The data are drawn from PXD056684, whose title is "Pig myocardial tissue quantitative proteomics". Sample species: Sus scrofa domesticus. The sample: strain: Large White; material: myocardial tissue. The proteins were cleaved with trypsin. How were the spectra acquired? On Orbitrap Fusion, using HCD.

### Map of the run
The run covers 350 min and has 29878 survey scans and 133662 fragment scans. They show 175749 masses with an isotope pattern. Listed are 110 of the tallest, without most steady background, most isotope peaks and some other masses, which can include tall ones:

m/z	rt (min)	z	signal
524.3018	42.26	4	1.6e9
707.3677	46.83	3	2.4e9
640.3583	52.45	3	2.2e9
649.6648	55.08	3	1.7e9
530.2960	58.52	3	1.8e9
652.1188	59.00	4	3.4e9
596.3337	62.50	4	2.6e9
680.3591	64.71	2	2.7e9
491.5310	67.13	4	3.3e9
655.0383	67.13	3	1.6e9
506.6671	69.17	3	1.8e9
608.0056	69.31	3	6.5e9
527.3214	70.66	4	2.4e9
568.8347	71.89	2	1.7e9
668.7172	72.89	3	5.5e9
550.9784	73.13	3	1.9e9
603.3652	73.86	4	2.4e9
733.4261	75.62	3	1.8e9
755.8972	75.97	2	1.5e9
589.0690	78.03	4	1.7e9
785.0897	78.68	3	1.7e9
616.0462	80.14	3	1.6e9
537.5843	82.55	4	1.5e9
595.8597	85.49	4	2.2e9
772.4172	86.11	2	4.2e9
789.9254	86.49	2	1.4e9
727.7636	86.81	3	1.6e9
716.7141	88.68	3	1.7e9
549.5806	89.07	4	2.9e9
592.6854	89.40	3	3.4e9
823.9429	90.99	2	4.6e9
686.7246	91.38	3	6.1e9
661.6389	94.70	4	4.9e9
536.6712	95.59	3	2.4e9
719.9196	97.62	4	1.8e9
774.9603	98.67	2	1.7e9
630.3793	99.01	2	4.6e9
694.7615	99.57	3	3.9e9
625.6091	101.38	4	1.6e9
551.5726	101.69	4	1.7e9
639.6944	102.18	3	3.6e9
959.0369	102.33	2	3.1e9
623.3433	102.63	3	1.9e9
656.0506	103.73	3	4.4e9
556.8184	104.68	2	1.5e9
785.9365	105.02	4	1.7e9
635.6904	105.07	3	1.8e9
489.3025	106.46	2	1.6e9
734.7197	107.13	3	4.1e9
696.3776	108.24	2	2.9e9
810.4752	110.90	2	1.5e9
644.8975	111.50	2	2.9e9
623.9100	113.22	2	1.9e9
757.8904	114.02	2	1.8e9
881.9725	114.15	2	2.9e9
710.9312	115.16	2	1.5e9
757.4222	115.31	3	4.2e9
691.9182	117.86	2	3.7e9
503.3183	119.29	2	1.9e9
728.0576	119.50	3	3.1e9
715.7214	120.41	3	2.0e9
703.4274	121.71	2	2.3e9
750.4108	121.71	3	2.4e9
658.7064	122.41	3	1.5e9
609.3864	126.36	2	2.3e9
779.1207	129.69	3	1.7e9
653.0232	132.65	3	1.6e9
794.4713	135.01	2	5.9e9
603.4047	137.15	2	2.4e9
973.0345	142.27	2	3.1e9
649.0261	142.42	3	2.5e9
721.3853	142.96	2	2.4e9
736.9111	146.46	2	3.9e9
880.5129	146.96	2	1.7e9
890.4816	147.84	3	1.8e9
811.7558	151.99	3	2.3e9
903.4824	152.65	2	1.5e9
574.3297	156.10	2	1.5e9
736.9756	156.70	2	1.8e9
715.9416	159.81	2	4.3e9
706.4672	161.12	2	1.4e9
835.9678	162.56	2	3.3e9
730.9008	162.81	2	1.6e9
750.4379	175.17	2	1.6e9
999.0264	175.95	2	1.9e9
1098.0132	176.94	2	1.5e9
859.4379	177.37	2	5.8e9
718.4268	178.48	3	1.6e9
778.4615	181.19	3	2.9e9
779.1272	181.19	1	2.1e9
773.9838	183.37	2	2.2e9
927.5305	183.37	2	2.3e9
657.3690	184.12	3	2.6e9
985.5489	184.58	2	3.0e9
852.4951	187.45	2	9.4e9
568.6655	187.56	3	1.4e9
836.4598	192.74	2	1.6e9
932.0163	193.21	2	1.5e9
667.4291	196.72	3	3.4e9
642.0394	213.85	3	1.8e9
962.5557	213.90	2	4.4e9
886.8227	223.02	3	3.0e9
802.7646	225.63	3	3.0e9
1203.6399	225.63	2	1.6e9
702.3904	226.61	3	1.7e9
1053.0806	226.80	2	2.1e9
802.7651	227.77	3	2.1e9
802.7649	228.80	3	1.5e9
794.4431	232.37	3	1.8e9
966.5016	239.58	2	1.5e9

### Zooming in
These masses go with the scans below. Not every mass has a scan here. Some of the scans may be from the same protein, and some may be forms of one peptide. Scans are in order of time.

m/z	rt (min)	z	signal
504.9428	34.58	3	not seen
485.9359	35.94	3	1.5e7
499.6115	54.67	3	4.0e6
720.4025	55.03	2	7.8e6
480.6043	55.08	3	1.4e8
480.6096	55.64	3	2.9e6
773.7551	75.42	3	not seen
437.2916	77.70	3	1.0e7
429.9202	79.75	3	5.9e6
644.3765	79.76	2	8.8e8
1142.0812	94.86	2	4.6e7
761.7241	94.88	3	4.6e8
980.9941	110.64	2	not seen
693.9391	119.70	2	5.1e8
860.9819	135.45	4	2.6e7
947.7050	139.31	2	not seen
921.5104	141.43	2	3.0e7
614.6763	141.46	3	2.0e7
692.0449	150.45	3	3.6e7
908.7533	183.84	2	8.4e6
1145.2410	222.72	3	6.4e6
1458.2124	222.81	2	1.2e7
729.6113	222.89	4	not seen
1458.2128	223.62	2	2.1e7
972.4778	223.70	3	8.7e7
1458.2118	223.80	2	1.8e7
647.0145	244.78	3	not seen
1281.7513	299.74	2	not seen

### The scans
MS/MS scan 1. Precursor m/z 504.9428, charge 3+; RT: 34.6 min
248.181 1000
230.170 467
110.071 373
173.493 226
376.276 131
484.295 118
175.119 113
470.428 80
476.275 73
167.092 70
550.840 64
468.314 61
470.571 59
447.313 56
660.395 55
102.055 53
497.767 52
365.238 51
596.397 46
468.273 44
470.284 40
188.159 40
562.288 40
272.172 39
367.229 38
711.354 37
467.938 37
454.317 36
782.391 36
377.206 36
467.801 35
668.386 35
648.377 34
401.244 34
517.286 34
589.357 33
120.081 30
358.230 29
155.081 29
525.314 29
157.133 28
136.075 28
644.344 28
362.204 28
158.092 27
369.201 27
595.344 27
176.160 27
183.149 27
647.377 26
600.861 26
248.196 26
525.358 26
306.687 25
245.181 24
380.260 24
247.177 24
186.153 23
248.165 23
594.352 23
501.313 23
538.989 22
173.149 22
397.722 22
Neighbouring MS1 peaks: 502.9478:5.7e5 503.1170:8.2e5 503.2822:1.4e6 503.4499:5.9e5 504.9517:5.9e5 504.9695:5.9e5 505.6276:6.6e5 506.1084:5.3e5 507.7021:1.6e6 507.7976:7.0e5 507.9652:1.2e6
Ions assigned: y1 +R at 175.119; y2 +H(+57.02) at 369.201; y6 at 711.354; y7 +A at 782.391; b1 +(+229.16)-M(+15.99) at 377.206; b2 +V at 476.275; b3 +L at 589.357; b4 +A at 660.395; y1-17 at 158.092; b3-64 at 525.358; b4-64 at 596.397; Imm-E at 102.055; Imm-H at 110.071; tag ion at 230.170
Putative IDs:
- (+229.16)-M(+15.99)VLAAAGGVEH(+57.02)R, moderate
Protein: Cytochrome b-c1 complex subunit 1, mitochondrial (UQCRC1, A0A8D1YHY6), if the peptide is right

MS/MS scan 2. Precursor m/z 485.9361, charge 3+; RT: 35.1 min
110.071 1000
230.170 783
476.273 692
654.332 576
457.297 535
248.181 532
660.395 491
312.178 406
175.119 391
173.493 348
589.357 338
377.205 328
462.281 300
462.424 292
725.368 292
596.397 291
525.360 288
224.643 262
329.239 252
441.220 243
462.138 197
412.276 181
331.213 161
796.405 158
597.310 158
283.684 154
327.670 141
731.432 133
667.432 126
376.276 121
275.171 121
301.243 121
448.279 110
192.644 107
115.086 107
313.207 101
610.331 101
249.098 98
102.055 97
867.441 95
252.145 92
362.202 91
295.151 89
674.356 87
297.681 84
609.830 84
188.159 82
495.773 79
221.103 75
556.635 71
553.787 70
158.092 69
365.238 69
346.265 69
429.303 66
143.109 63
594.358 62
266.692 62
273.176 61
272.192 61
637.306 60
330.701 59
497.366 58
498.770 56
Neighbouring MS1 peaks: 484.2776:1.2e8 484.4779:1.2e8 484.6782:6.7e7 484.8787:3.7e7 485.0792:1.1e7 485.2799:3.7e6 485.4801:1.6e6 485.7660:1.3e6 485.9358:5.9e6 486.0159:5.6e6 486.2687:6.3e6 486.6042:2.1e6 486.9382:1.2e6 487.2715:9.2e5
Ions assigned: y1 +R at 175.119; y2 +H at 312.178; y3 +E at 441.220; y5 +GV at 597.310; y6 +G at 654.332; y6^2 at 327.670; y7 +A at 725.368; y8 +A at 796.405; y9 +A at 867.441; b1 +(+229.16)-M(+15.99) at 377.205; b2 +V at 476.273; b3 +L at 589.357; b4 +A at 660.395; b5 +A at 731.432; y1-17 at 158.092; y2-17 at 295.151; y6-17 at 637.306; b2-64 at 412.276; b3-64 at 525.360; b4-64 at 596.397; b5-64 at 667.432; a2 at 448.279; Imm-E at 102.055; Imm-H at 110.071; tag ion at 230.170
Putative IDs:
- (+229.16)-M(+15.99)VLAAAGGVEHR, very strong
Protein: Cytochrome b-c1 complex subunit 1, mitochondrial (UQCRC1, A0A8D1YHY6)

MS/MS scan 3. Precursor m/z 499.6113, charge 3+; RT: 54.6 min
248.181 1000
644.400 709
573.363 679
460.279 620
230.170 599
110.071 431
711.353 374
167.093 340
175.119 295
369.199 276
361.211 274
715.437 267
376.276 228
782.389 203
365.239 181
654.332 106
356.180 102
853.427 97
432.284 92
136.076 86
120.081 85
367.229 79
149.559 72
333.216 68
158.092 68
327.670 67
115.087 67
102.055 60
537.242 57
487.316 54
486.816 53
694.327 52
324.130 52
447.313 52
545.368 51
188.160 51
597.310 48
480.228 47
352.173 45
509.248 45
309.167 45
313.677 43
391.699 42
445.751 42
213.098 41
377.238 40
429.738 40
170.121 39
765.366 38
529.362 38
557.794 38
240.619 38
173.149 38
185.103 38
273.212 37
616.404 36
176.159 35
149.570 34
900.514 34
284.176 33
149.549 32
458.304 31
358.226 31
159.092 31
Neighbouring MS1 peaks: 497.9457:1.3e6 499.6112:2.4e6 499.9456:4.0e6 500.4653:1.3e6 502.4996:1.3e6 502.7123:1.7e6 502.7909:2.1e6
Ions assigned: y1 +R at 175.119; y2 +H(+57.02) at 369.199; y2^2 at 185.103; y4 +VE at 597.310; y5 +G at 654.332; y5^2 at 327.670; y6 +G at 711.353; y6^2 at 356.180; y7 +A at 782.389; y7^2 at 391.699; y8 +A at 853.427; b1 +(+229.16)-M at 361.211; b2 +V at 460.279; b3 +L at 573.363; b4 +A at 644.400; b5 +A at 715.437; b8 +AGG at 900.514; y1-17 at 158.092; y2-17 at 352.173; y3-18 at 480.228; y3-18^2 at 240.619; y6-17 at 694.327; y7-17 at 765.366; a1 at 333.216; a2 at 432.284; a3 at 545.368; a4 at 616.404; internal EH(+57.02) at 324.130; Imm-E at 102.055; Imm-H at 110.071; tag ion at 230.170
Putative IDs:
- (+229.16)-MVLAAAGGVEH(+57.02)R, strong
Protein: Cytochrome b-c1 complex subunit 1, mitochondrial (UQCRC1, A0A8D1YHY6)

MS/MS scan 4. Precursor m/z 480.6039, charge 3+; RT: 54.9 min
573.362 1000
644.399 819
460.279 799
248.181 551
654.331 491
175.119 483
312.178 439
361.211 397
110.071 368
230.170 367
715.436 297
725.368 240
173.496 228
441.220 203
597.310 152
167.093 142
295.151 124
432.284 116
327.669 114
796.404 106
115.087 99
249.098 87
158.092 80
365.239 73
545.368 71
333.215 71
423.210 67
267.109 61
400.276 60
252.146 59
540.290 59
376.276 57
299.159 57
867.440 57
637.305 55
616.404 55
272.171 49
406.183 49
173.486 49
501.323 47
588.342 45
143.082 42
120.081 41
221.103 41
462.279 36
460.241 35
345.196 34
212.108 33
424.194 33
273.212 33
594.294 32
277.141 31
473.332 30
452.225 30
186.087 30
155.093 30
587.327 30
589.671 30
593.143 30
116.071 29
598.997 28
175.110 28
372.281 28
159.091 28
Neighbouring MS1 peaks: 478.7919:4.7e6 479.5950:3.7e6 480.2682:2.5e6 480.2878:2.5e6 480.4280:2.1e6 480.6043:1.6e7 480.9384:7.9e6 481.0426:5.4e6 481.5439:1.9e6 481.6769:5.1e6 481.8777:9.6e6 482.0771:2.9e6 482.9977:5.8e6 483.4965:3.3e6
Compared with scan 3, the neutral mass is about 57.02 Da lighter. Shared peaks include that scan's b1, b2, b3, b4, b5 and y1. Moved by the same mass, divided by the ion's charge: that scan's y2 to 312.178, y4 to 540.290, y5 to 597.310, y5^2 to 299.159, y6 to 654.331.
Ions assigned: y1 +R at 175.119; y2 +H at 312.178; y3 +E at 441.220; y4 +V at 540.290; y5 +G at 597.310; y5^2 at 299.159; y6 +G at 654.331; y6^2 at 327.669; y7 +A at 725.368; y8 +A at 796.404; y9 +A at 867.440; b1 +(+229.16)-M at 361.211; b2 +V at 460.279; b3 +L at 573.362; b4 +A at 644.399; b5 +A at 715.436; y1-17 at 158.092; y2-17 at 295.151; y3-18 at 423.210; y3-17 at 424.194; y3-18^2 at 212.108; y6-17 at 637.305; a1 at 333.215; a2 at 432.284; a3 at 545.368; a4 at 616.404; internal AA-28 at 115.087; internal AA at 143.082; internal AGG at 186.087; internal EH-18 at 249.098; internal EH at 267.109; Imm-H at 110.071; tag ion at 230.170
Putative IDs:
- (+229.16)-MVLAAAGGVEHR, very strong
Protein: Cytochrome b-c1 complex subunit 1, mitochondrial (UQCRC1, A0A8D1YHY6)

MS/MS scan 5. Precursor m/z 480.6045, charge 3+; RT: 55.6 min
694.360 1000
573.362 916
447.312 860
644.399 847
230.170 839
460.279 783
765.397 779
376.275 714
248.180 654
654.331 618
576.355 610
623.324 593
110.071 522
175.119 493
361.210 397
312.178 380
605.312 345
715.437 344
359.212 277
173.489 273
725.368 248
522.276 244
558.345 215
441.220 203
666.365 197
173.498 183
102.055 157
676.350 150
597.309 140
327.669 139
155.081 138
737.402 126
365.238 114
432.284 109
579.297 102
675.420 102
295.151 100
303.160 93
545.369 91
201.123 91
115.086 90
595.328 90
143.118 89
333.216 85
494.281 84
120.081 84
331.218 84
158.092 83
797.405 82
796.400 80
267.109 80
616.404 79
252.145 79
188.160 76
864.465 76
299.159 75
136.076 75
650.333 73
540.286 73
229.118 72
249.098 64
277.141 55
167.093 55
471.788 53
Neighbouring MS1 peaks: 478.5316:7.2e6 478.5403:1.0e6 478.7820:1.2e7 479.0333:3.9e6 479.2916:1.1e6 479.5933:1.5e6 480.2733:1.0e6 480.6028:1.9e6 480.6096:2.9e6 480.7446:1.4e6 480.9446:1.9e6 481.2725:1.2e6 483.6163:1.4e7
The same precursor as scan 4. Shared peaks include scan 4's y3, y4, y5, y5^2, y6, y6^2, y7 and y8.
Ions assigned: y1 +R at 175.119; y2 +H at 312.178; y3 +E at 441.220; y4 +V at 540.286; y5 +G at 597.309; y5^2 at 299.159; y6 +G at 654.331; y6^2 at 327.669; y7 +A at 725.368; y8 +A at 796.400; b1 +(+229.16)-M at 361.210; b2 +V at 460.279; b3 +L at 573.362; b4 +A at 644.399; b5 +A at 715.437; y1-17 at 158.092; y2-17 at 295.151; y4-18 at 522.276; y5-18 at 579.297; a1 at 333.216; a2 at 432.284; a3 at 545.369; a4 at 616.404; internal VE-28 at 201.123; internal VE at 229.118; internal EH-18 at 249.098; internal EH at 267.109; Imm-E at 102.055; Imm-H at 110.071; tag ion at 230.170; y8 iso1 at 797.405
Putative IDs:
- (+229.16)-MVLAAAGGVEHR, very strong
Protein: Cytochrome b-c1 complex subunit 1, mitochondrial (UQCRC1, A0A8D1YHY6)

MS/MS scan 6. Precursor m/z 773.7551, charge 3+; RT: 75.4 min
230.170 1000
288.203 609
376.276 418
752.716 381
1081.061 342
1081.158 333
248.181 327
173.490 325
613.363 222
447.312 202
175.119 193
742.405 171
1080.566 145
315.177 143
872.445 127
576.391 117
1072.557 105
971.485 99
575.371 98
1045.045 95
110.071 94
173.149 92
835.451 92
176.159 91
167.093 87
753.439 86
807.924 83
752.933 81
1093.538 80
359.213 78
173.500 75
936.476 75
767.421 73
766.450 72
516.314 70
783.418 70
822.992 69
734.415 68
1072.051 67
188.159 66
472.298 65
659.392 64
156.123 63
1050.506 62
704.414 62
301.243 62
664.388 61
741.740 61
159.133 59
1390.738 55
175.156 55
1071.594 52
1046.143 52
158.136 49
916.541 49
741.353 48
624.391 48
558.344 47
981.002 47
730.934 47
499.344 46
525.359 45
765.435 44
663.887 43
Ions assigned: none
Putative IDs: no confident match

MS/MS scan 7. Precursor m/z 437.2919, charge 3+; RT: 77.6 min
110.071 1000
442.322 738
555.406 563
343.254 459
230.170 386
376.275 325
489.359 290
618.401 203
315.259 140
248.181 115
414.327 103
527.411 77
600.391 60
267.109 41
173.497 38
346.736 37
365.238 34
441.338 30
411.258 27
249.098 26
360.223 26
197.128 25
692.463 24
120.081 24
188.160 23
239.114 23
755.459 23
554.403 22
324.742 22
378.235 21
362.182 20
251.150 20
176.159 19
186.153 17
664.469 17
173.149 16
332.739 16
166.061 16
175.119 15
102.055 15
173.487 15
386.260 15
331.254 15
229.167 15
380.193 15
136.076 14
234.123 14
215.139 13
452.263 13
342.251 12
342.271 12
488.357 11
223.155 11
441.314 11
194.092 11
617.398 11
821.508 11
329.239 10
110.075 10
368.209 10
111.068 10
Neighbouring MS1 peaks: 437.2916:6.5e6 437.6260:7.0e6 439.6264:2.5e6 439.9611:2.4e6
Ions assigned: y1 +K(+229.16) at 376.275; y2 +L at 489.359; y3 +E at 618.401; y4 +H at 755.459; y4^2 at 378.235; b1 +(+229.16)-L at 343.254; b2 +V at 442.322; b3 +L at 555.406; b4 +H at 692.463; b4^2 at 346.736; b5 +E at 821.508; b5^2 at 411.258; y3-18 at 600.391; a1 at 315.259; a2 at 414.327; a3 at 527.411; a4 at 664.469; internal LH-28 at 223.155; internal HE-28 at 239.114; internal HE-18 at 249.098; internal LH at 251.150; internal HE at 267.109; internal LHE-18 at 362.182; internal LHE at 380.193; Imm-E at 102.055; Imm-H at 110.071; tag ion at 230.170
Putative IDs:
- (+229.16)-LVLHELK(+229.16), very strong
Protein: GTP:AMP phosphotransferase AK3, mitochondrial (AK3, A0A8D1W4U1)

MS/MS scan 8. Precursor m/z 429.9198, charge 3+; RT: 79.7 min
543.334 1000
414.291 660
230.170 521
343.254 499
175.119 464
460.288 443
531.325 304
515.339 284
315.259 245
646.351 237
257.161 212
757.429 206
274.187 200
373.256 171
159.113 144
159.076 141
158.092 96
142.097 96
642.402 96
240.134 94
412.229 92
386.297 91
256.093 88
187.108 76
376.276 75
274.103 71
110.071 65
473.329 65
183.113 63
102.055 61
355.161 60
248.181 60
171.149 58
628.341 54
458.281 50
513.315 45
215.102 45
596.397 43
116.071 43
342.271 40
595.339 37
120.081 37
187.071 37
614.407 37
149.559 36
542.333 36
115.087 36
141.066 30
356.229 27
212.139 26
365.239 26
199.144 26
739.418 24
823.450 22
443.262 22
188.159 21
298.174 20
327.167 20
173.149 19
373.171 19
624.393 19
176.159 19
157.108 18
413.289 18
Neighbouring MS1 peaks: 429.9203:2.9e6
Ions assigned: y1 +R at 175.119; y2 +V at 274.187; y3 +V at 373.256; y4 +S at 460.288; y5 +A at 531.325; y6 +D at 646.351; b1 +(+229.16)-I at 343.254; b2 +A at 414.291; b3 +E at 543.334; b4 +V at 642.402; b5 +D at 757.429; y1-18 at 157.108; y1-17 at 158.092; y2-17 at 257.161; y3-17 at 356.229; y4-17 at 443.262; y5-18 at 513.315; y6-18 at 628.341; b4-18 at 624.393; b5-18 at 739.418; a1 at 315.259; a2 at 386.297; a3 at 515.339; a4 at 614.407; internal AS-18 at 141.066; internal AS at 159.076; internal SV-28 at 159.113; internal VV-28 at 171.149; internal DA at 187.071; internal SV at 187.108; internal VV at 199.144; internal VD at 215.102; internal DAS-18 at 256.093; internal DAS at 274.103; internal VDAS at 373.171; Imm-E at 102.055; tag ion at 230.170
Putative IDs:
- (+229.16)-IAEVDASVVR, very strong
Protein: Cytochrome b-c1 complex subunit 1, mitochondrial (UQCRC1, A0A8D1YHY6)

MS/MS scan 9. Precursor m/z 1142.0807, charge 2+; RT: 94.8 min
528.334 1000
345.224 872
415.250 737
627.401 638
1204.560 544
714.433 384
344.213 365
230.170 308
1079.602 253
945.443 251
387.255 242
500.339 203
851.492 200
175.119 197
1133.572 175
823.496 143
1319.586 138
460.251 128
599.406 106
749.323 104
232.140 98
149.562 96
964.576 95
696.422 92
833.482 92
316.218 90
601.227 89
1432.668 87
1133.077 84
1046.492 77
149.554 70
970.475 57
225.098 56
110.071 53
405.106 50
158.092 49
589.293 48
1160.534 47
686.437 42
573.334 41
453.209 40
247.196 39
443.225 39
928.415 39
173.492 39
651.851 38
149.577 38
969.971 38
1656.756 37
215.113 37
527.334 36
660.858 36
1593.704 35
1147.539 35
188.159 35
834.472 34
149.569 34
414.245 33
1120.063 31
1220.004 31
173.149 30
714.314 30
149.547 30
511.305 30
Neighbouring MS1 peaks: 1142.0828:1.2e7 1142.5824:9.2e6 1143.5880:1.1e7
Ions assigned: y1 +R at 175.119; y2 +G at 232.140; y3 +I at 345.224; y4 +D at 460.251; y5 +E at 589.293; y6 +C(+57.02) at 749.323; y8 +PV at 945.443; y9 +T at 1046.492; y10 +T at 1147.539; y11 +G at 1204.560; y12 +D at 1319.586; y13 +L at 1432.668; y15 +SH at 1656.756; y18^2 +ALV at 970.475; b1 +(+229.16)-N at 344.213; b2 +A at 415.250; b3 +L at 528.334; b4 +V at 627.401; b5 +S at 714.433; b6 +H at 851.492; b7 +L at 964.576; b8 +D at 1079.602; b16^2 at 969.971; y1-17 at 158.092; y2-17 at 215.113; y4-17 at 443.225; y8-17 at 928.415; b3-17 at 511.305; b5-18 at 696.422; b6-18 at 833.482; b6-17 at 834.472; b11-18^2 at 660.858; a1 at 316.218; a2 at 387.255; a3 at 500.339; a4 at 599.406; a5 at 686.437; a6 at 823.496; precursor-18^2 at 1133.077; precursor-17^2 at 1133.572; internal SH at 225.098; internal C(+57.02)ED at 405.106; internal SHLD at 453.209; internal PVC(+57.02)ED at 601.227; internal PVC(+57.02)EDI at 714.314; Imm-H at 110.071; tag ion at 230.170
Putative IDs:
- (+229.16)-NALVSHLDGTTPVC(+57.02)EDIGR, very strong
Protein: Cytochrome b-c1 complex subunit 1, mitochondrial (UQCRC1, A0A8D1YHY6)

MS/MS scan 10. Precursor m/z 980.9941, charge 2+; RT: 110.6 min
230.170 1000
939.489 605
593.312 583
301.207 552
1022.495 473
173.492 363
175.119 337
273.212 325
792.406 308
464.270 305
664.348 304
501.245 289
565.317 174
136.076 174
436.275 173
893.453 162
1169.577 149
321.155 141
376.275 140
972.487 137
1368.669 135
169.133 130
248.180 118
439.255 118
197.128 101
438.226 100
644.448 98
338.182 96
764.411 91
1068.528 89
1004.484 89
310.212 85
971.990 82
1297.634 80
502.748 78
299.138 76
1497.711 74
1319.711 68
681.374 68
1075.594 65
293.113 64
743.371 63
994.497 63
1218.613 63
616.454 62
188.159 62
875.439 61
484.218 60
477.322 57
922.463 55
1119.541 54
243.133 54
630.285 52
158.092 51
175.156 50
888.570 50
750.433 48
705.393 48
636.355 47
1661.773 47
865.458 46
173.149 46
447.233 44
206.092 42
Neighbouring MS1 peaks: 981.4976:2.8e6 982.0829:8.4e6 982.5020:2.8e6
Ions assigned: y1 +R at 175.119; y2 +Y at 338.182; y3 +Y at 501.245; y4 +E at 630.285; y5 +L at 743.371; y7 +PV at 939.489; y8 +E at 1068.528; y9 +T at 1169.577; y10 +Q at 1297.634; y11 +A at 1368.669; y12 +E at 1497.711; b1 +(+229.16)-A at 301.207; b2 +Y at 464.270; b3 +E at 593.312; b4 +A at 664.348; b5 +Q at 792.406; b6 +T at 893.453; b7 +E at 1022.495; b8 +P at 1119.541; b9 +V at 1218.613; y1-17 at 158.092; y2-17 at 321.155; y3-17 at 484.218; y7-17 at 922.463; b6-18 at 875.439; b7-18 at 1004.484; a1 at 273.212; a2 at 436.275; a3 at 565.317; a4 at 636.355; a5 at 764.411; a6 at 865.458; a7 at 994.497; precursor-18^2 at 971.990; precursor-17^2 at 972.487; internal PV-28 at 169.133; internal PV at 197.128; internal LE at 243.133; internal YE at 293.113; internal PVL at 310.212; internal EPVL at 439.255; Imm-Y at 136.076; tag ion at 230.170
Putative IDs:
- (+229.16)-AYEAQTEPVLEYYR, very strong
Protein: GTP:AMP phosphotransferase AK3, mitochondrial (AK3, A0A8D1W4U1)

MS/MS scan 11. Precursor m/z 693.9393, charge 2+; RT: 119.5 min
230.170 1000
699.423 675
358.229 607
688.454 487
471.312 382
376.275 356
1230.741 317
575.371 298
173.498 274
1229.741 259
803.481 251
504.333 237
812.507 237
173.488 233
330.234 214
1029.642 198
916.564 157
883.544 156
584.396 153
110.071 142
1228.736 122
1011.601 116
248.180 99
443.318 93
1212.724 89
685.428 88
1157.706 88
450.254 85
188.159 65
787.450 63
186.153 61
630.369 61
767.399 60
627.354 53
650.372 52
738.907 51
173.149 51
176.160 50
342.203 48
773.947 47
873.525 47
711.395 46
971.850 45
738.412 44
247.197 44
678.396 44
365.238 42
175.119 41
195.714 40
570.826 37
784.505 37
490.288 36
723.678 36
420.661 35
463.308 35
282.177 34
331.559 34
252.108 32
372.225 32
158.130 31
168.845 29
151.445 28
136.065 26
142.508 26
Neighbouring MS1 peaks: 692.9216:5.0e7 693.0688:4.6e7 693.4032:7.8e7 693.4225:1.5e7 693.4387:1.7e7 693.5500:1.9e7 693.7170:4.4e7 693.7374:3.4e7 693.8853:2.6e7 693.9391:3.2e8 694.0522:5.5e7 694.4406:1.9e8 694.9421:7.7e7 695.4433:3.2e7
Ions assigned: y1 +K(+229.16) at 376.275; y2 +Q at 504.333; y3 +A at 575.371; y4 +L at 688.454; y5 +D at 803.481; y6 +L at 916.564; y7 +L at 1029.642; b1 +(+229.16)-Q at 358.229; b2 +L at 471.312; b3 +L at 584.396; b4 +D at 699.423; b5 +L at 812.507; b6 +A at 883.544; b7 +Q at 1011.601; a1 at 330.234; a2 at 443.318; precursor-17^2 at 685.428; internal LLD at 342.203; tag ion at 230.170
Putative IDs:
- (+229.16)-QLLDLAQK(+229.16), very strong
Protein: Cytochrome b-c1 complex subunit 1, mitochondrial (UQCRC1, A0A8D1YHY6)

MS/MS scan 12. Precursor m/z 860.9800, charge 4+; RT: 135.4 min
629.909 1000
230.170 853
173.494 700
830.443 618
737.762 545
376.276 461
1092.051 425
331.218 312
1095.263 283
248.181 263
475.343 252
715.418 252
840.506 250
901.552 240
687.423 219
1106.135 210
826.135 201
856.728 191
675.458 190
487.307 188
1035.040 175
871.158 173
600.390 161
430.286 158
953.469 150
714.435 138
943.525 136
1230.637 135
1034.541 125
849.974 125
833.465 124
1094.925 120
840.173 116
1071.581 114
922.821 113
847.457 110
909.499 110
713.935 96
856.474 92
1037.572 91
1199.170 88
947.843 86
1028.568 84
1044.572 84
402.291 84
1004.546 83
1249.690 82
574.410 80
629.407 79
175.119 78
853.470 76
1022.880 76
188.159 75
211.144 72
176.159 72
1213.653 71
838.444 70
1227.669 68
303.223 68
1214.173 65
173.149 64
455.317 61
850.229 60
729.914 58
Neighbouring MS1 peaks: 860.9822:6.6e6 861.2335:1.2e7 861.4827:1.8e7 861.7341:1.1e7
Ions assigned: y1 +K(+229.16) at 376.276; y2 +V at 475.343; y3 +V at 574.410; y4 +T at 675.458; y6 +PE at 901.552; y7^2 +K(+229.16) at 629.909; y8^2 +D at 687.423; y15^2 at 1106.135; y15^3 at 737.762; y17^2 +GE at 1199.170; y18^2 +T at 1249.690; y18^3 at 833.465; y19^3 +I at 871.158; y20^3 +D at 909.499; y21^3 +D at 947.843; y23^3 +GI at 1004.546; y24^3 +V at 1037.572; b1 +(+229.16)-T at 331.218; b2 +V at 430.286; b3 +G at 487.307; b4 +I at 600.390; b5 +D at 715.418; b6 +D at 830.443; b7 +I at 943.525; b8 +T at 1044.572; b10 +GE at 1230.637; b17^2 at 1034.541; b18^2 +D at 1092.051; b19^3 +K(+229.16) at 847.457; b21^3 +PE at 922.821; a1 at 303.223; a2 at 402.291; precursor-18^4 at 856.474; precursor-17^4 at 856.728; internal PL at 211.144; internal K(+229.16)P at 455.317; tag ion at 230.170; b17^2 iso1 at 1035.040
Putative IDs:
- (+229.16)-TVGIDDITGEPLVQREDDK(+229.16)PETVVK(+229.16), very strong
Protein: GTP:AMP phosphotransferase AK3, mitochondrial (AK3, A0A8D1W4U1)

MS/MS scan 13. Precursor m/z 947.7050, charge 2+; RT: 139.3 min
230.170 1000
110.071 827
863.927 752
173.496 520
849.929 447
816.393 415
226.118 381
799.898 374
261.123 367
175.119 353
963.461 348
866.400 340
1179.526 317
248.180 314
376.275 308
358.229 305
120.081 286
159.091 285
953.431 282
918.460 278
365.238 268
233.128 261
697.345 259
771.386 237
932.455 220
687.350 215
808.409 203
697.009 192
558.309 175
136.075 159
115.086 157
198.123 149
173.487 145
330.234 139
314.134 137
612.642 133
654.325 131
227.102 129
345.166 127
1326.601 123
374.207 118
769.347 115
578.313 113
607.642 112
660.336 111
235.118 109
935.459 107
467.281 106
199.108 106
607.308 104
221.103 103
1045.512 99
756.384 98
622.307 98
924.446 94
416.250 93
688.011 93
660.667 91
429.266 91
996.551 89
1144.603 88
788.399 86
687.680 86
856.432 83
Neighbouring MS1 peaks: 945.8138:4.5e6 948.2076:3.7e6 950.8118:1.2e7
Ions assigned: none
Putative IDs: unassigned

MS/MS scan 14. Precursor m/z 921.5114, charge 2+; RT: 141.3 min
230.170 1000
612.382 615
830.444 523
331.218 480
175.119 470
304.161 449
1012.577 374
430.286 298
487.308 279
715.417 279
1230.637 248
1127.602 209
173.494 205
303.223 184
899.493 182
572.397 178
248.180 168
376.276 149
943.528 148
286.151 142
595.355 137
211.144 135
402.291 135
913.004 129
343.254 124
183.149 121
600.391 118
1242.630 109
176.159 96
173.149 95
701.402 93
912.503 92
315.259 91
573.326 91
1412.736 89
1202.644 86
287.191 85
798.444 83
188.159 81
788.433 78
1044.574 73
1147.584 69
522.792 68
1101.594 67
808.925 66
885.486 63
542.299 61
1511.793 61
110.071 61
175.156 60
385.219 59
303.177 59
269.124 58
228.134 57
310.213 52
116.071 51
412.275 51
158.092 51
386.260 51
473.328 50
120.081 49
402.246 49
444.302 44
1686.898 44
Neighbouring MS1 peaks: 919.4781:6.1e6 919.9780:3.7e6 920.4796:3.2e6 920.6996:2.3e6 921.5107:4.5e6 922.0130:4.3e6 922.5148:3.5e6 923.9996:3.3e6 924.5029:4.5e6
Against scan 12, the neutral mass is about 1598.88 Da lighter. Recurring here: scan 12's b2, b3, b4, b5, b6, b7, b8 and b10.
Ions assigned: y1 +R at 175.119; y2 +Q at 303.177; y3 +V at 402.246; y5 +PL at 612.382; y7 +GE at 798.444; y8 +T at 899.493; y9 +I at 1012.577; y10 +D at 1127.602; y11 +D at 1242.630; y13 +GI at 1412.736; y14 +V at 1511.793; b1 +(+229.16)-T at 331.218; b2 +V at 430.286; b3 +G at 487.308; b4 +I at 600.391; b5 +D at 715.417; b6 +D at 830.444; b7 +I at 943.528; b8 +T at 1044.574; b9 +G at 1101.594; b10 +E at 1230.637; y1-17 at 158.092; y2-17 at 286.151; y3-17 at 385.219; y5-17 at 595.355; b2-18 at 412.275; a1 at 303.223; a2 at 402.291; a4 at 572.397; a10 at 1202.644; precursor-18^2 at 912.503; precursor-17^2 at 913.004; internal PL-28 at 183.149; internal PL at 211.144; internal VQ at 228.134; internal PLV at 310.213; tag ion at 230.170
Putative IDs:
- (+229.16)-TVGIDDITGEPLVQR, very strong
Protein: GTP:AMP phosphotransferase AK3, mitochondrial (AK3, A0A8D1W4U1)

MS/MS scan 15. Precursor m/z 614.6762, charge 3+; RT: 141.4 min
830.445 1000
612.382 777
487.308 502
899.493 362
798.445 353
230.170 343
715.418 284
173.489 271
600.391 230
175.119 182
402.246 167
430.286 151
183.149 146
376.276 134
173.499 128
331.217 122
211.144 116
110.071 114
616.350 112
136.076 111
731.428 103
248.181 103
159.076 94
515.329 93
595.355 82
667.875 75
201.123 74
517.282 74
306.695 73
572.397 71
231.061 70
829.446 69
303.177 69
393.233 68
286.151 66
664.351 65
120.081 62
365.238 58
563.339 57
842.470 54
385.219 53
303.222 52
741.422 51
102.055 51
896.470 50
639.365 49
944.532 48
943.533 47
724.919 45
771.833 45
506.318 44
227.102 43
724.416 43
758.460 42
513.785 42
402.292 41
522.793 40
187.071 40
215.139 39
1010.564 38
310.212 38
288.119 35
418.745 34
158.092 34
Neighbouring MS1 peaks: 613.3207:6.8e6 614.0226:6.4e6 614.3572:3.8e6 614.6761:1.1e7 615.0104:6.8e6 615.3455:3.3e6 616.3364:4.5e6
The same neutral mass as scan 14, in a different charge state and at about the same time. The peaks in common include scan 14's b6, b7, y1, y2, y3, y5, y7 and y8.
Ions assigned: y1 +R at 175.119; y2 +Q at 303.177; y3 +V at 402.246; y4 +L at 515.329; y5 +P at 612.382; y5^2 at 306.695; y6 +E at 741.422; y7 +G at 798.445; y8 +T at 899.493; b1 +(+229.16)-T at 331.217; b2 +V at 430.286; b3 +G at 487.308; b4 +I at 600.391; b5 +D at 715.418; b6 +D at 830.445; b7 +I at 943.533; y1-17 at 158.092; y2-17 at 286.151; y3-17 at 385.219; y5-17 at 595.355; a1 at 303.222; a2 at 402.292; a4 at 572.397; internal TG at 159.076; internal PL-28 at 183.149; internal GE at 187.071; internal PL at 211.144; internal IT at 215.139; internal EP at 227.102; internal DD at 231.061; internal TGE at 288.119; internal PLV at 310.212; Imm-E at 102.055; tag ion at 230.170; b7 iso1 at 944.532
Putative IDs:
- (+229.16)-TVGIDDITGEPLVQR, very strong
Protein: GTP:AMP phosphotransferase AK3, mitochondrial (AK3, A0A8D1W4U1)

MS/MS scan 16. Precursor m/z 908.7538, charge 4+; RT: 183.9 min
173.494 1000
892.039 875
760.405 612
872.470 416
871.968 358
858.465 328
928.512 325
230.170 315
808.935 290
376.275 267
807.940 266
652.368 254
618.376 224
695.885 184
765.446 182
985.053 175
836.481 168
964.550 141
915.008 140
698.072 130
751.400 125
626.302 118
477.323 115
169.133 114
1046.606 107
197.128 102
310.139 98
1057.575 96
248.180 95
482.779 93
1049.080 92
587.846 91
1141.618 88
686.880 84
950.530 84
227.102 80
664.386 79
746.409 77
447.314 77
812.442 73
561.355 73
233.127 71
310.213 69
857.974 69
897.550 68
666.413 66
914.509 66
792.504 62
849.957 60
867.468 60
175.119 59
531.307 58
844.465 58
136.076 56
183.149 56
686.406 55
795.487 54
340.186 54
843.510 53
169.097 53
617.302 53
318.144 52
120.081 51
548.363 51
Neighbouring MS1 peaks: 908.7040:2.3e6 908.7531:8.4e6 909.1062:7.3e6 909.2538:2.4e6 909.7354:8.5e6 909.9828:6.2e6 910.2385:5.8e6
Ions assigned: none
Putative IDs: unassigned

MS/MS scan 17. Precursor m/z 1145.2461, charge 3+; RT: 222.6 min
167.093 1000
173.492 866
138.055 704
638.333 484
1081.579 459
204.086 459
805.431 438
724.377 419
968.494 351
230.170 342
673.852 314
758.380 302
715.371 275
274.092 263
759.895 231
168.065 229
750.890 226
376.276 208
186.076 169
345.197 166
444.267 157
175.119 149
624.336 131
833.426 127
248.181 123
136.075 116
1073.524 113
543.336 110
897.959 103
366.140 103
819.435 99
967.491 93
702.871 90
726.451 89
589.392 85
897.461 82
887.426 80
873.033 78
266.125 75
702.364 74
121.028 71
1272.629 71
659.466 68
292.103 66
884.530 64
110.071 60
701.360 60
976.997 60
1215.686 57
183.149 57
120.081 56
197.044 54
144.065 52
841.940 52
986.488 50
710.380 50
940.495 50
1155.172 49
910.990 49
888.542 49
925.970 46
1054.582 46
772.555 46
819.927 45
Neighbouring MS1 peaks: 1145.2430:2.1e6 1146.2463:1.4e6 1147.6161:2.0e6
Ions assigned: y1 +R at 175.119; y6 at 701.360; y7 +G at 758.380; y8 +E at 887.426; y9 +V at 986.488; y10 +S at 1073.524; y12 +AQ at 1272.629; b1 +(+229.16)-D at 345.197; b2 +V at 444.267; b3 +V at 543.336; b5 +FD at 805.431; b6 +Y at 968.494; b7 +L at 1081.579; b8^2 +H(+57.02) at 638.333; b9^2 +A at 673.852; b10^2 +T at 724.377; b11^2 +A at 759.895; b12^2 +F at 833.426; b13^2 +Q at 897.461; b14^2 +G at 925.970; b10-18^2 at 715.371; b11-18^2 at 750.890; b15-18^2 at 967.491; a6 at 940.495; internal H(+57.02)A at 266.125; Imm-H at 110.071; Imm-F at 120.081; Imm-Y at 136.075; tag ion at 230.170; b13^2 iso1 at 897.959
Putative IDs:
- (+229.16)-DVVFDYLH(+57.02)ATAFQGTPLAQSVEGPSENVR, moderate
Protein: Cytochrome b-c1 complex subunit 1, mitochondrial (UQCRC1, A0A8D1YHY6), if the peptide is right

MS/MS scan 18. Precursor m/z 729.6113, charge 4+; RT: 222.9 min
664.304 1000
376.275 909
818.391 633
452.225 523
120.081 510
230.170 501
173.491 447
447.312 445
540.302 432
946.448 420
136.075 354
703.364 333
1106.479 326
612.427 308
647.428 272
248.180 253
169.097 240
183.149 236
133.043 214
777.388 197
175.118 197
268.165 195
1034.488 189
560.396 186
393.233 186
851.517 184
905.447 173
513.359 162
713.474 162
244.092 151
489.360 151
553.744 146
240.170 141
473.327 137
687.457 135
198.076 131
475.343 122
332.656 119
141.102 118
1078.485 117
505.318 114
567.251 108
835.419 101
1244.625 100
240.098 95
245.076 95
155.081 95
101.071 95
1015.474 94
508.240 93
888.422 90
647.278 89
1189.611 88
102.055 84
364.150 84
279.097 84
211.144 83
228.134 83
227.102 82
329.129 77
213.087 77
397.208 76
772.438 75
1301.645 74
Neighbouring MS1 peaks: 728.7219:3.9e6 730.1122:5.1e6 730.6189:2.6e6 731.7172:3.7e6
Ions assigned: y1 +R at 175.118; y3 +YN at 452.225; y4 +D at 567.251; y5 +P at 664.304; y5^2 at 332.656; y6 +L at 777.388; y7 +Q at 905.447; y8 +E at 1034.488; y10 +PI at 1244.625; y11 +G at 1301.645; b1 +(+229.16)-Y at 393.233; b2 +F at 540.302; b3 +Y at 703.364; b4 +D at 818.391; b5 +Q at 946.448; b6 +C(+57.02) at 1106.479; y5-17 at 647.278; y7-17 at 888.422; a6 at 1078.485; internal PA-28 at 141.102; internal GP at 155.081; internal PA at 169.097; internal PI-28 at 183.149; internal PI at 211.144; internal PD at 213.087; internal VAG at 228.134; internal DQ at 244.092; internal PAV at 268.165; internal YD at 279.097; internal C(+57.02)PA at 329.129; internal GPIE at 397.208; Imm-Q at 101.071; Imm-E at 102.055; Imm-F at 120.081; Imm-C(cam) at 133.043; Imm-Y at 136.075; tag ion at 230.170
Putative IDs:
- (+229.16)-YFYDQC(+57.02)PAVAGLGPIEQLPDYNR, very strong
Protein: Cytochrome b-c1 complex subunit 1, mitochondrial (UQCRC1, A0A8D1YHY6)

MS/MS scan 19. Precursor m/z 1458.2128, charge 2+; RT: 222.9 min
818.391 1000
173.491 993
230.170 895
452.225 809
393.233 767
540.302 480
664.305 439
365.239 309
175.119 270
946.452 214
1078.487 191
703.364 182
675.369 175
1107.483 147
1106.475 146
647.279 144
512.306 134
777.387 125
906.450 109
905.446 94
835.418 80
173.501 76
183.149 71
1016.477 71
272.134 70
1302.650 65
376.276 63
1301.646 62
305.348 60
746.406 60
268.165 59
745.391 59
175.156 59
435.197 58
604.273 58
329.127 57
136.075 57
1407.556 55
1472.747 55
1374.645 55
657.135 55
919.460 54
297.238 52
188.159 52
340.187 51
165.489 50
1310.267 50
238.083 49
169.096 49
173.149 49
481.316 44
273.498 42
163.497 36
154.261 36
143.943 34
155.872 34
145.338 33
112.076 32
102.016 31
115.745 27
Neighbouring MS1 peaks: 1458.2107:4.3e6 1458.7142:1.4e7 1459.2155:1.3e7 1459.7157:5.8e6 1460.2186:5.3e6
The same neutral mass as scan 18, at another charge and at about the same time. The peaks in common include scan 18's b5, b6, y1, y3, y5, y6, y7 and y11.
Ions assigned: y1 +R at 175.119; y3 +YN at 452.225; y5 +PD at 664.305; y6 +L at 777.387; y7 +Q at 905.446; y11 at 1301.646; b1 +(+229.16)-Y at 393.233; b2 +F at 540.302; b3 +Y at 703.364; b4 +D at 818.391; b5 +Q at 946.452; b6 +C(+57.02) at 1106.475; y2-17 at 272.134; y3-17 at 435.197; y5-17 at 647.279; y8-18 at 1016.477; a1 at 365.239; a2 at 512.306; a3 at 675.369; a6 at 1078.487; internal PA at 169.096; internal PAV at 268.165; internal C(+57.02)PA at 329.127; internal PIE at 340.187; Imm-Y at 136.075; tag ion at 230.170; y7 iso1 at 906.450; b6 iso1 at 1107.483; y11 iso1 at 1302.650
Putative IDs:
- (+229.16)-YFYDQC(+57.02)PAVAGLGPIEQLPDYNR, very strong
Protein: Cytochrome b-c1 complex subunit 1, mitochondrial (UQCRC1, A0A8D1YHY6)

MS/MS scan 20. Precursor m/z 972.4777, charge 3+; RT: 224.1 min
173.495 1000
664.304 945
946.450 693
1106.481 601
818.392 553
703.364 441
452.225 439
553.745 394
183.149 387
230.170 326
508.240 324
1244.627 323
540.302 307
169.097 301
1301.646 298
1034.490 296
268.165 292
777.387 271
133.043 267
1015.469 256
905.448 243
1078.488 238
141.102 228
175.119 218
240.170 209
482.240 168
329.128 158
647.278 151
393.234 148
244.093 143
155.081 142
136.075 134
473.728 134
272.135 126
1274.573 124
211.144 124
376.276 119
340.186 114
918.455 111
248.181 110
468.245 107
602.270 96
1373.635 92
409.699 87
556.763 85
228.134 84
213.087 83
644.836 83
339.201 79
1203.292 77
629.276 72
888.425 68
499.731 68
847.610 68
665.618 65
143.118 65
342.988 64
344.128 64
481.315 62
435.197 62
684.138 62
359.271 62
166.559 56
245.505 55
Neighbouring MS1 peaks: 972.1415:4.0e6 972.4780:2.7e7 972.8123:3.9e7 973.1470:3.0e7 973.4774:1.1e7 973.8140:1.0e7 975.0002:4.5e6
The same neutral mass as scan 19, at another charge. Recurring here: that scan's b5, b6, y1, y3, y5, y6, y7 and y11.
Ions assigned: y1 +R at 175.119; y3 +YN at 452.225; y5 +PD at 664.304; y6 +L at 777.387; y7 +Q at 905.448; y8 +E at 1034.490; y10 +PI at 1244.627; y11 +G at 1301.646; b1 +(+229.16)-Y at 393.234; b2 +F at 540.302; b3 +Y at 703.364; b4 +D at 818.392; b5 +Q at 946.450; b6 +C(+57.02) at 1106.481; b8 +PA at 1274.573; b9 +V at 1373.635; y2-17 at 272.135; y3-17 at 435.197; y5-17 at 647.278; y7-17 at 888.425; a5 at 918.455; a6 at 1078.488; internal PA-28 at 141.102; internal GP at 155.081; internal PA at 169.097; internal PI-28 at 183.149; internal PI at 211.144; internal PD at 213.087; internal VAG at 228.134; internal DQ at 244.093; internal PAV at 268.165; internal C(+57.02)PA at 329.128; internal QLP at 339.201; internal PIE at 340.186; internal PIEQ at 468.245; Imm-C(cam) at 133.043; Imm-Y at 136.075; tag ion at 230.170
Putative IDs:
- (+229.16)-YFYDQC(+57.02)PAVAGLGPIEQLPDYNR, very strong
Protein: Cytochrome b-c1 complex subunit 1, mitochondrial (UQCRC1, A0A8D1YHY6)

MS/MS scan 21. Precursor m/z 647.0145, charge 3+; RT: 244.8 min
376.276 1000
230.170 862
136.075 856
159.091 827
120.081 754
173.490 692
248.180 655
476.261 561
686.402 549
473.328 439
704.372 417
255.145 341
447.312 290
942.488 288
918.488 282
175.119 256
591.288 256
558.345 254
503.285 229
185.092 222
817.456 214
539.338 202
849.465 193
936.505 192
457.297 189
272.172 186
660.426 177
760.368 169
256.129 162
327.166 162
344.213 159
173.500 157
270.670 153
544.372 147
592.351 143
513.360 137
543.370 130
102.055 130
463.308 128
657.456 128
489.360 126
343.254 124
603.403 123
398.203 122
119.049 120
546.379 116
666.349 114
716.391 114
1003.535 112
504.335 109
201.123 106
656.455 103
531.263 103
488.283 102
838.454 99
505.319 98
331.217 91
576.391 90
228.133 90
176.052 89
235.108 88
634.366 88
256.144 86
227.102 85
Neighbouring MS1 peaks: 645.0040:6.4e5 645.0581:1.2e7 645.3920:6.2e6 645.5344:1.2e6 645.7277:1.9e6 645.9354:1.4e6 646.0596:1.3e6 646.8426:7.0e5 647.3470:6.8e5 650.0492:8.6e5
Ions assigned: y1 +R at 175.119; y2 +P at 272.172; y4 +GF at 476.261; y5 +D at 591.288; y6 +L at 704.372; y7 +L at 817.456; y8 +W at 1003.535; b1 +(+229.16)-N at 344.213; b2 +L at 457.297; b3 +T at 558.345; b4 +Q at 686.402; b5 +Y at 849.465; b6 +S at 936.505; y2-17 at 255.145; b6-18 at 918.488; Imm-F at 120.081; Imm-Y at 136.075; Imm-W at 159.091; tag ion at 230.170
Putative IDs:
- (+229.16)-NLTQYSWLLDGFPR, very strong
Protein: GTP:AMP phosphotransferase AK3, mitochondrial (AK3, A0A8D1W4U1)

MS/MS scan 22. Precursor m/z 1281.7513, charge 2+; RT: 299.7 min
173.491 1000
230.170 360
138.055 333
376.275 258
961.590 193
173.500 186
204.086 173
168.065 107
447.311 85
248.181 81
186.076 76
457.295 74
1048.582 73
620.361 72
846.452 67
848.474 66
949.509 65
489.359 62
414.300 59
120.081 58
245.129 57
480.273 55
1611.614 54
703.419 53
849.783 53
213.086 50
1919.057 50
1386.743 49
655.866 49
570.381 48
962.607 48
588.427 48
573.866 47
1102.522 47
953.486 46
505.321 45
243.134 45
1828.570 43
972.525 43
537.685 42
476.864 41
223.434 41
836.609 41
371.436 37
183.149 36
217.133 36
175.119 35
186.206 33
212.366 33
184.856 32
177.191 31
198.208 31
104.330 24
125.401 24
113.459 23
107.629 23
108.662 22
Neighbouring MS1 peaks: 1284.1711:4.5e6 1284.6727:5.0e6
Ions assigned: y1 +K(+229.16) at 376.275; y2 +I at 489.359; y3 +V at 588.427; y6 +PFE at 961.590; b3 +(+229.16)-VYQ at 620.361; b5 +LD at 848.474; b6 +T at 949.509; b7 +V at 1048.582; Imm-F at 120.081; tag ion at 230.170
Putative IDs:
- (+229.16)-VYQLDTVINLNVPFEVIK(+229.16), strong
Protein: GTP:AMP phosphotransferase AK3, mitochondrial (AK3, A0A8D1W4U1)

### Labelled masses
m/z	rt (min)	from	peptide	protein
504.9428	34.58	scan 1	(+229.16)-M(+15.99)VLAAAGGVEH(+57.02)R (uncertain)	UQCRC1, if the peptide is right
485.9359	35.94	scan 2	(+229.16)-M(+15.99)VLAAAGGVEHR	UQCRC1
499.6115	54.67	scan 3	(+229.16)-MVLAAAGGVEH(+57.02)R	UQCRC1
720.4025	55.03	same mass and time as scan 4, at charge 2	(+229.16)-MVLAAAGGVEHR	UQCRC1
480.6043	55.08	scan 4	(+229.16)-MVLAAAGGVEHR	UQCRC1
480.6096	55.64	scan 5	(+229.16)-MVLAAAGGVEHR	UQCRC1
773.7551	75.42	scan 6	no label	-
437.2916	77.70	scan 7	(+229.16)-LVLHELK(+229.16)	AK3
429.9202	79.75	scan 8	(+229.16)-IAEVDASVVR	UQCRC1
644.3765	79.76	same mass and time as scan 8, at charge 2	(+229.16)-IAEVDASVVR	UQCRC1
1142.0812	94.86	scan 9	(+229.16)-NALVSHLDGTTPVC(+57.02)EDIGR	UQCRC1
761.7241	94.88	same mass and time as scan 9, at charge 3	(+229.16)-NALVSHLDGTTPVC(+57.02)EDIGR	UQCRC1
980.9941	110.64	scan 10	(+229.16)-AYEAQTEPVLEYYR	AK3
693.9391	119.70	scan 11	(+229.16)-QLLDLAQK(+229.16)	UQCRC1
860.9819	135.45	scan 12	(+229.16)-TVGIDDITGEPLVQREDDK(+229.16)PETVVK(+229.16)	AK3
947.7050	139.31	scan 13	no label	-
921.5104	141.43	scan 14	(+229.16)-TVGIDDITGEPLVQR	AK3
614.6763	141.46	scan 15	(+229.16)-TVGIDDITGEPLVQR	AK3
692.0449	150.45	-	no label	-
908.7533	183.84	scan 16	no label	-
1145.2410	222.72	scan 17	(+229.16)-DVVFDYLH(+57.02)ATAFQGTPLAQSVEGPSENVR (uncertain)	UQCRC1, if the peptide is right
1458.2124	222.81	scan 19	(+229.16)-YFYDQC(+57.02)PAVAGLGPIEQLPDYNR	UQCRC1
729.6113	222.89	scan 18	(+229.16)-YFYDQC(+57.02)PAVAGLGPIEQLPDYNR	UQCRC1
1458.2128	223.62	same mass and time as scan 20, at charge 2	(+229.16)-YFYDQC(+57.02)PAVAGLGPIEQLPDYNR	UQCRC1
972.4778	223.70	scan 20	(+229.16)-YFYDQC(+57.02)PAVAGLGPIEQLPDYNR	UQCRC1
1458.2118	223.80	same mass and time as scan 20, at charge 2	(+229.16)-YFYDQC(+57.02)PAVAGLGPIEQLPDYNR	UQCRC1
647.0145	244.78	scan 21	(+229.16)-NLTQYSWLLDGFPR	AK3
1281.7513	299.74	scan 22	(+229.16)-VYQLDTVINLNVPFEVIK(+229.16)	AK3

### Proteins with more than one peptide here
- Scans 2, 3, 4, 5, 8, 9, 11, 18, 19 and 20: 5 peptides of Cytochrome b-c1 complex subunit 1, mitochondrial (UQCRC1, A0A8D1YHY6). These scans cover residues 230-249, 444-462, 480-489 and 495-517 of its 527 residues. Scans 1 and 17 may belong here too.
- Scans 7, 10, 12, 14, 15, 21 and 22: 6 peptides of GTP:AMP phosphotransferase AK3, mitochondrial (AK3, A0A8D1W4U1). These scans cover residues 74-94, 105-122, 147-171 and 175-188 of its 227 residues.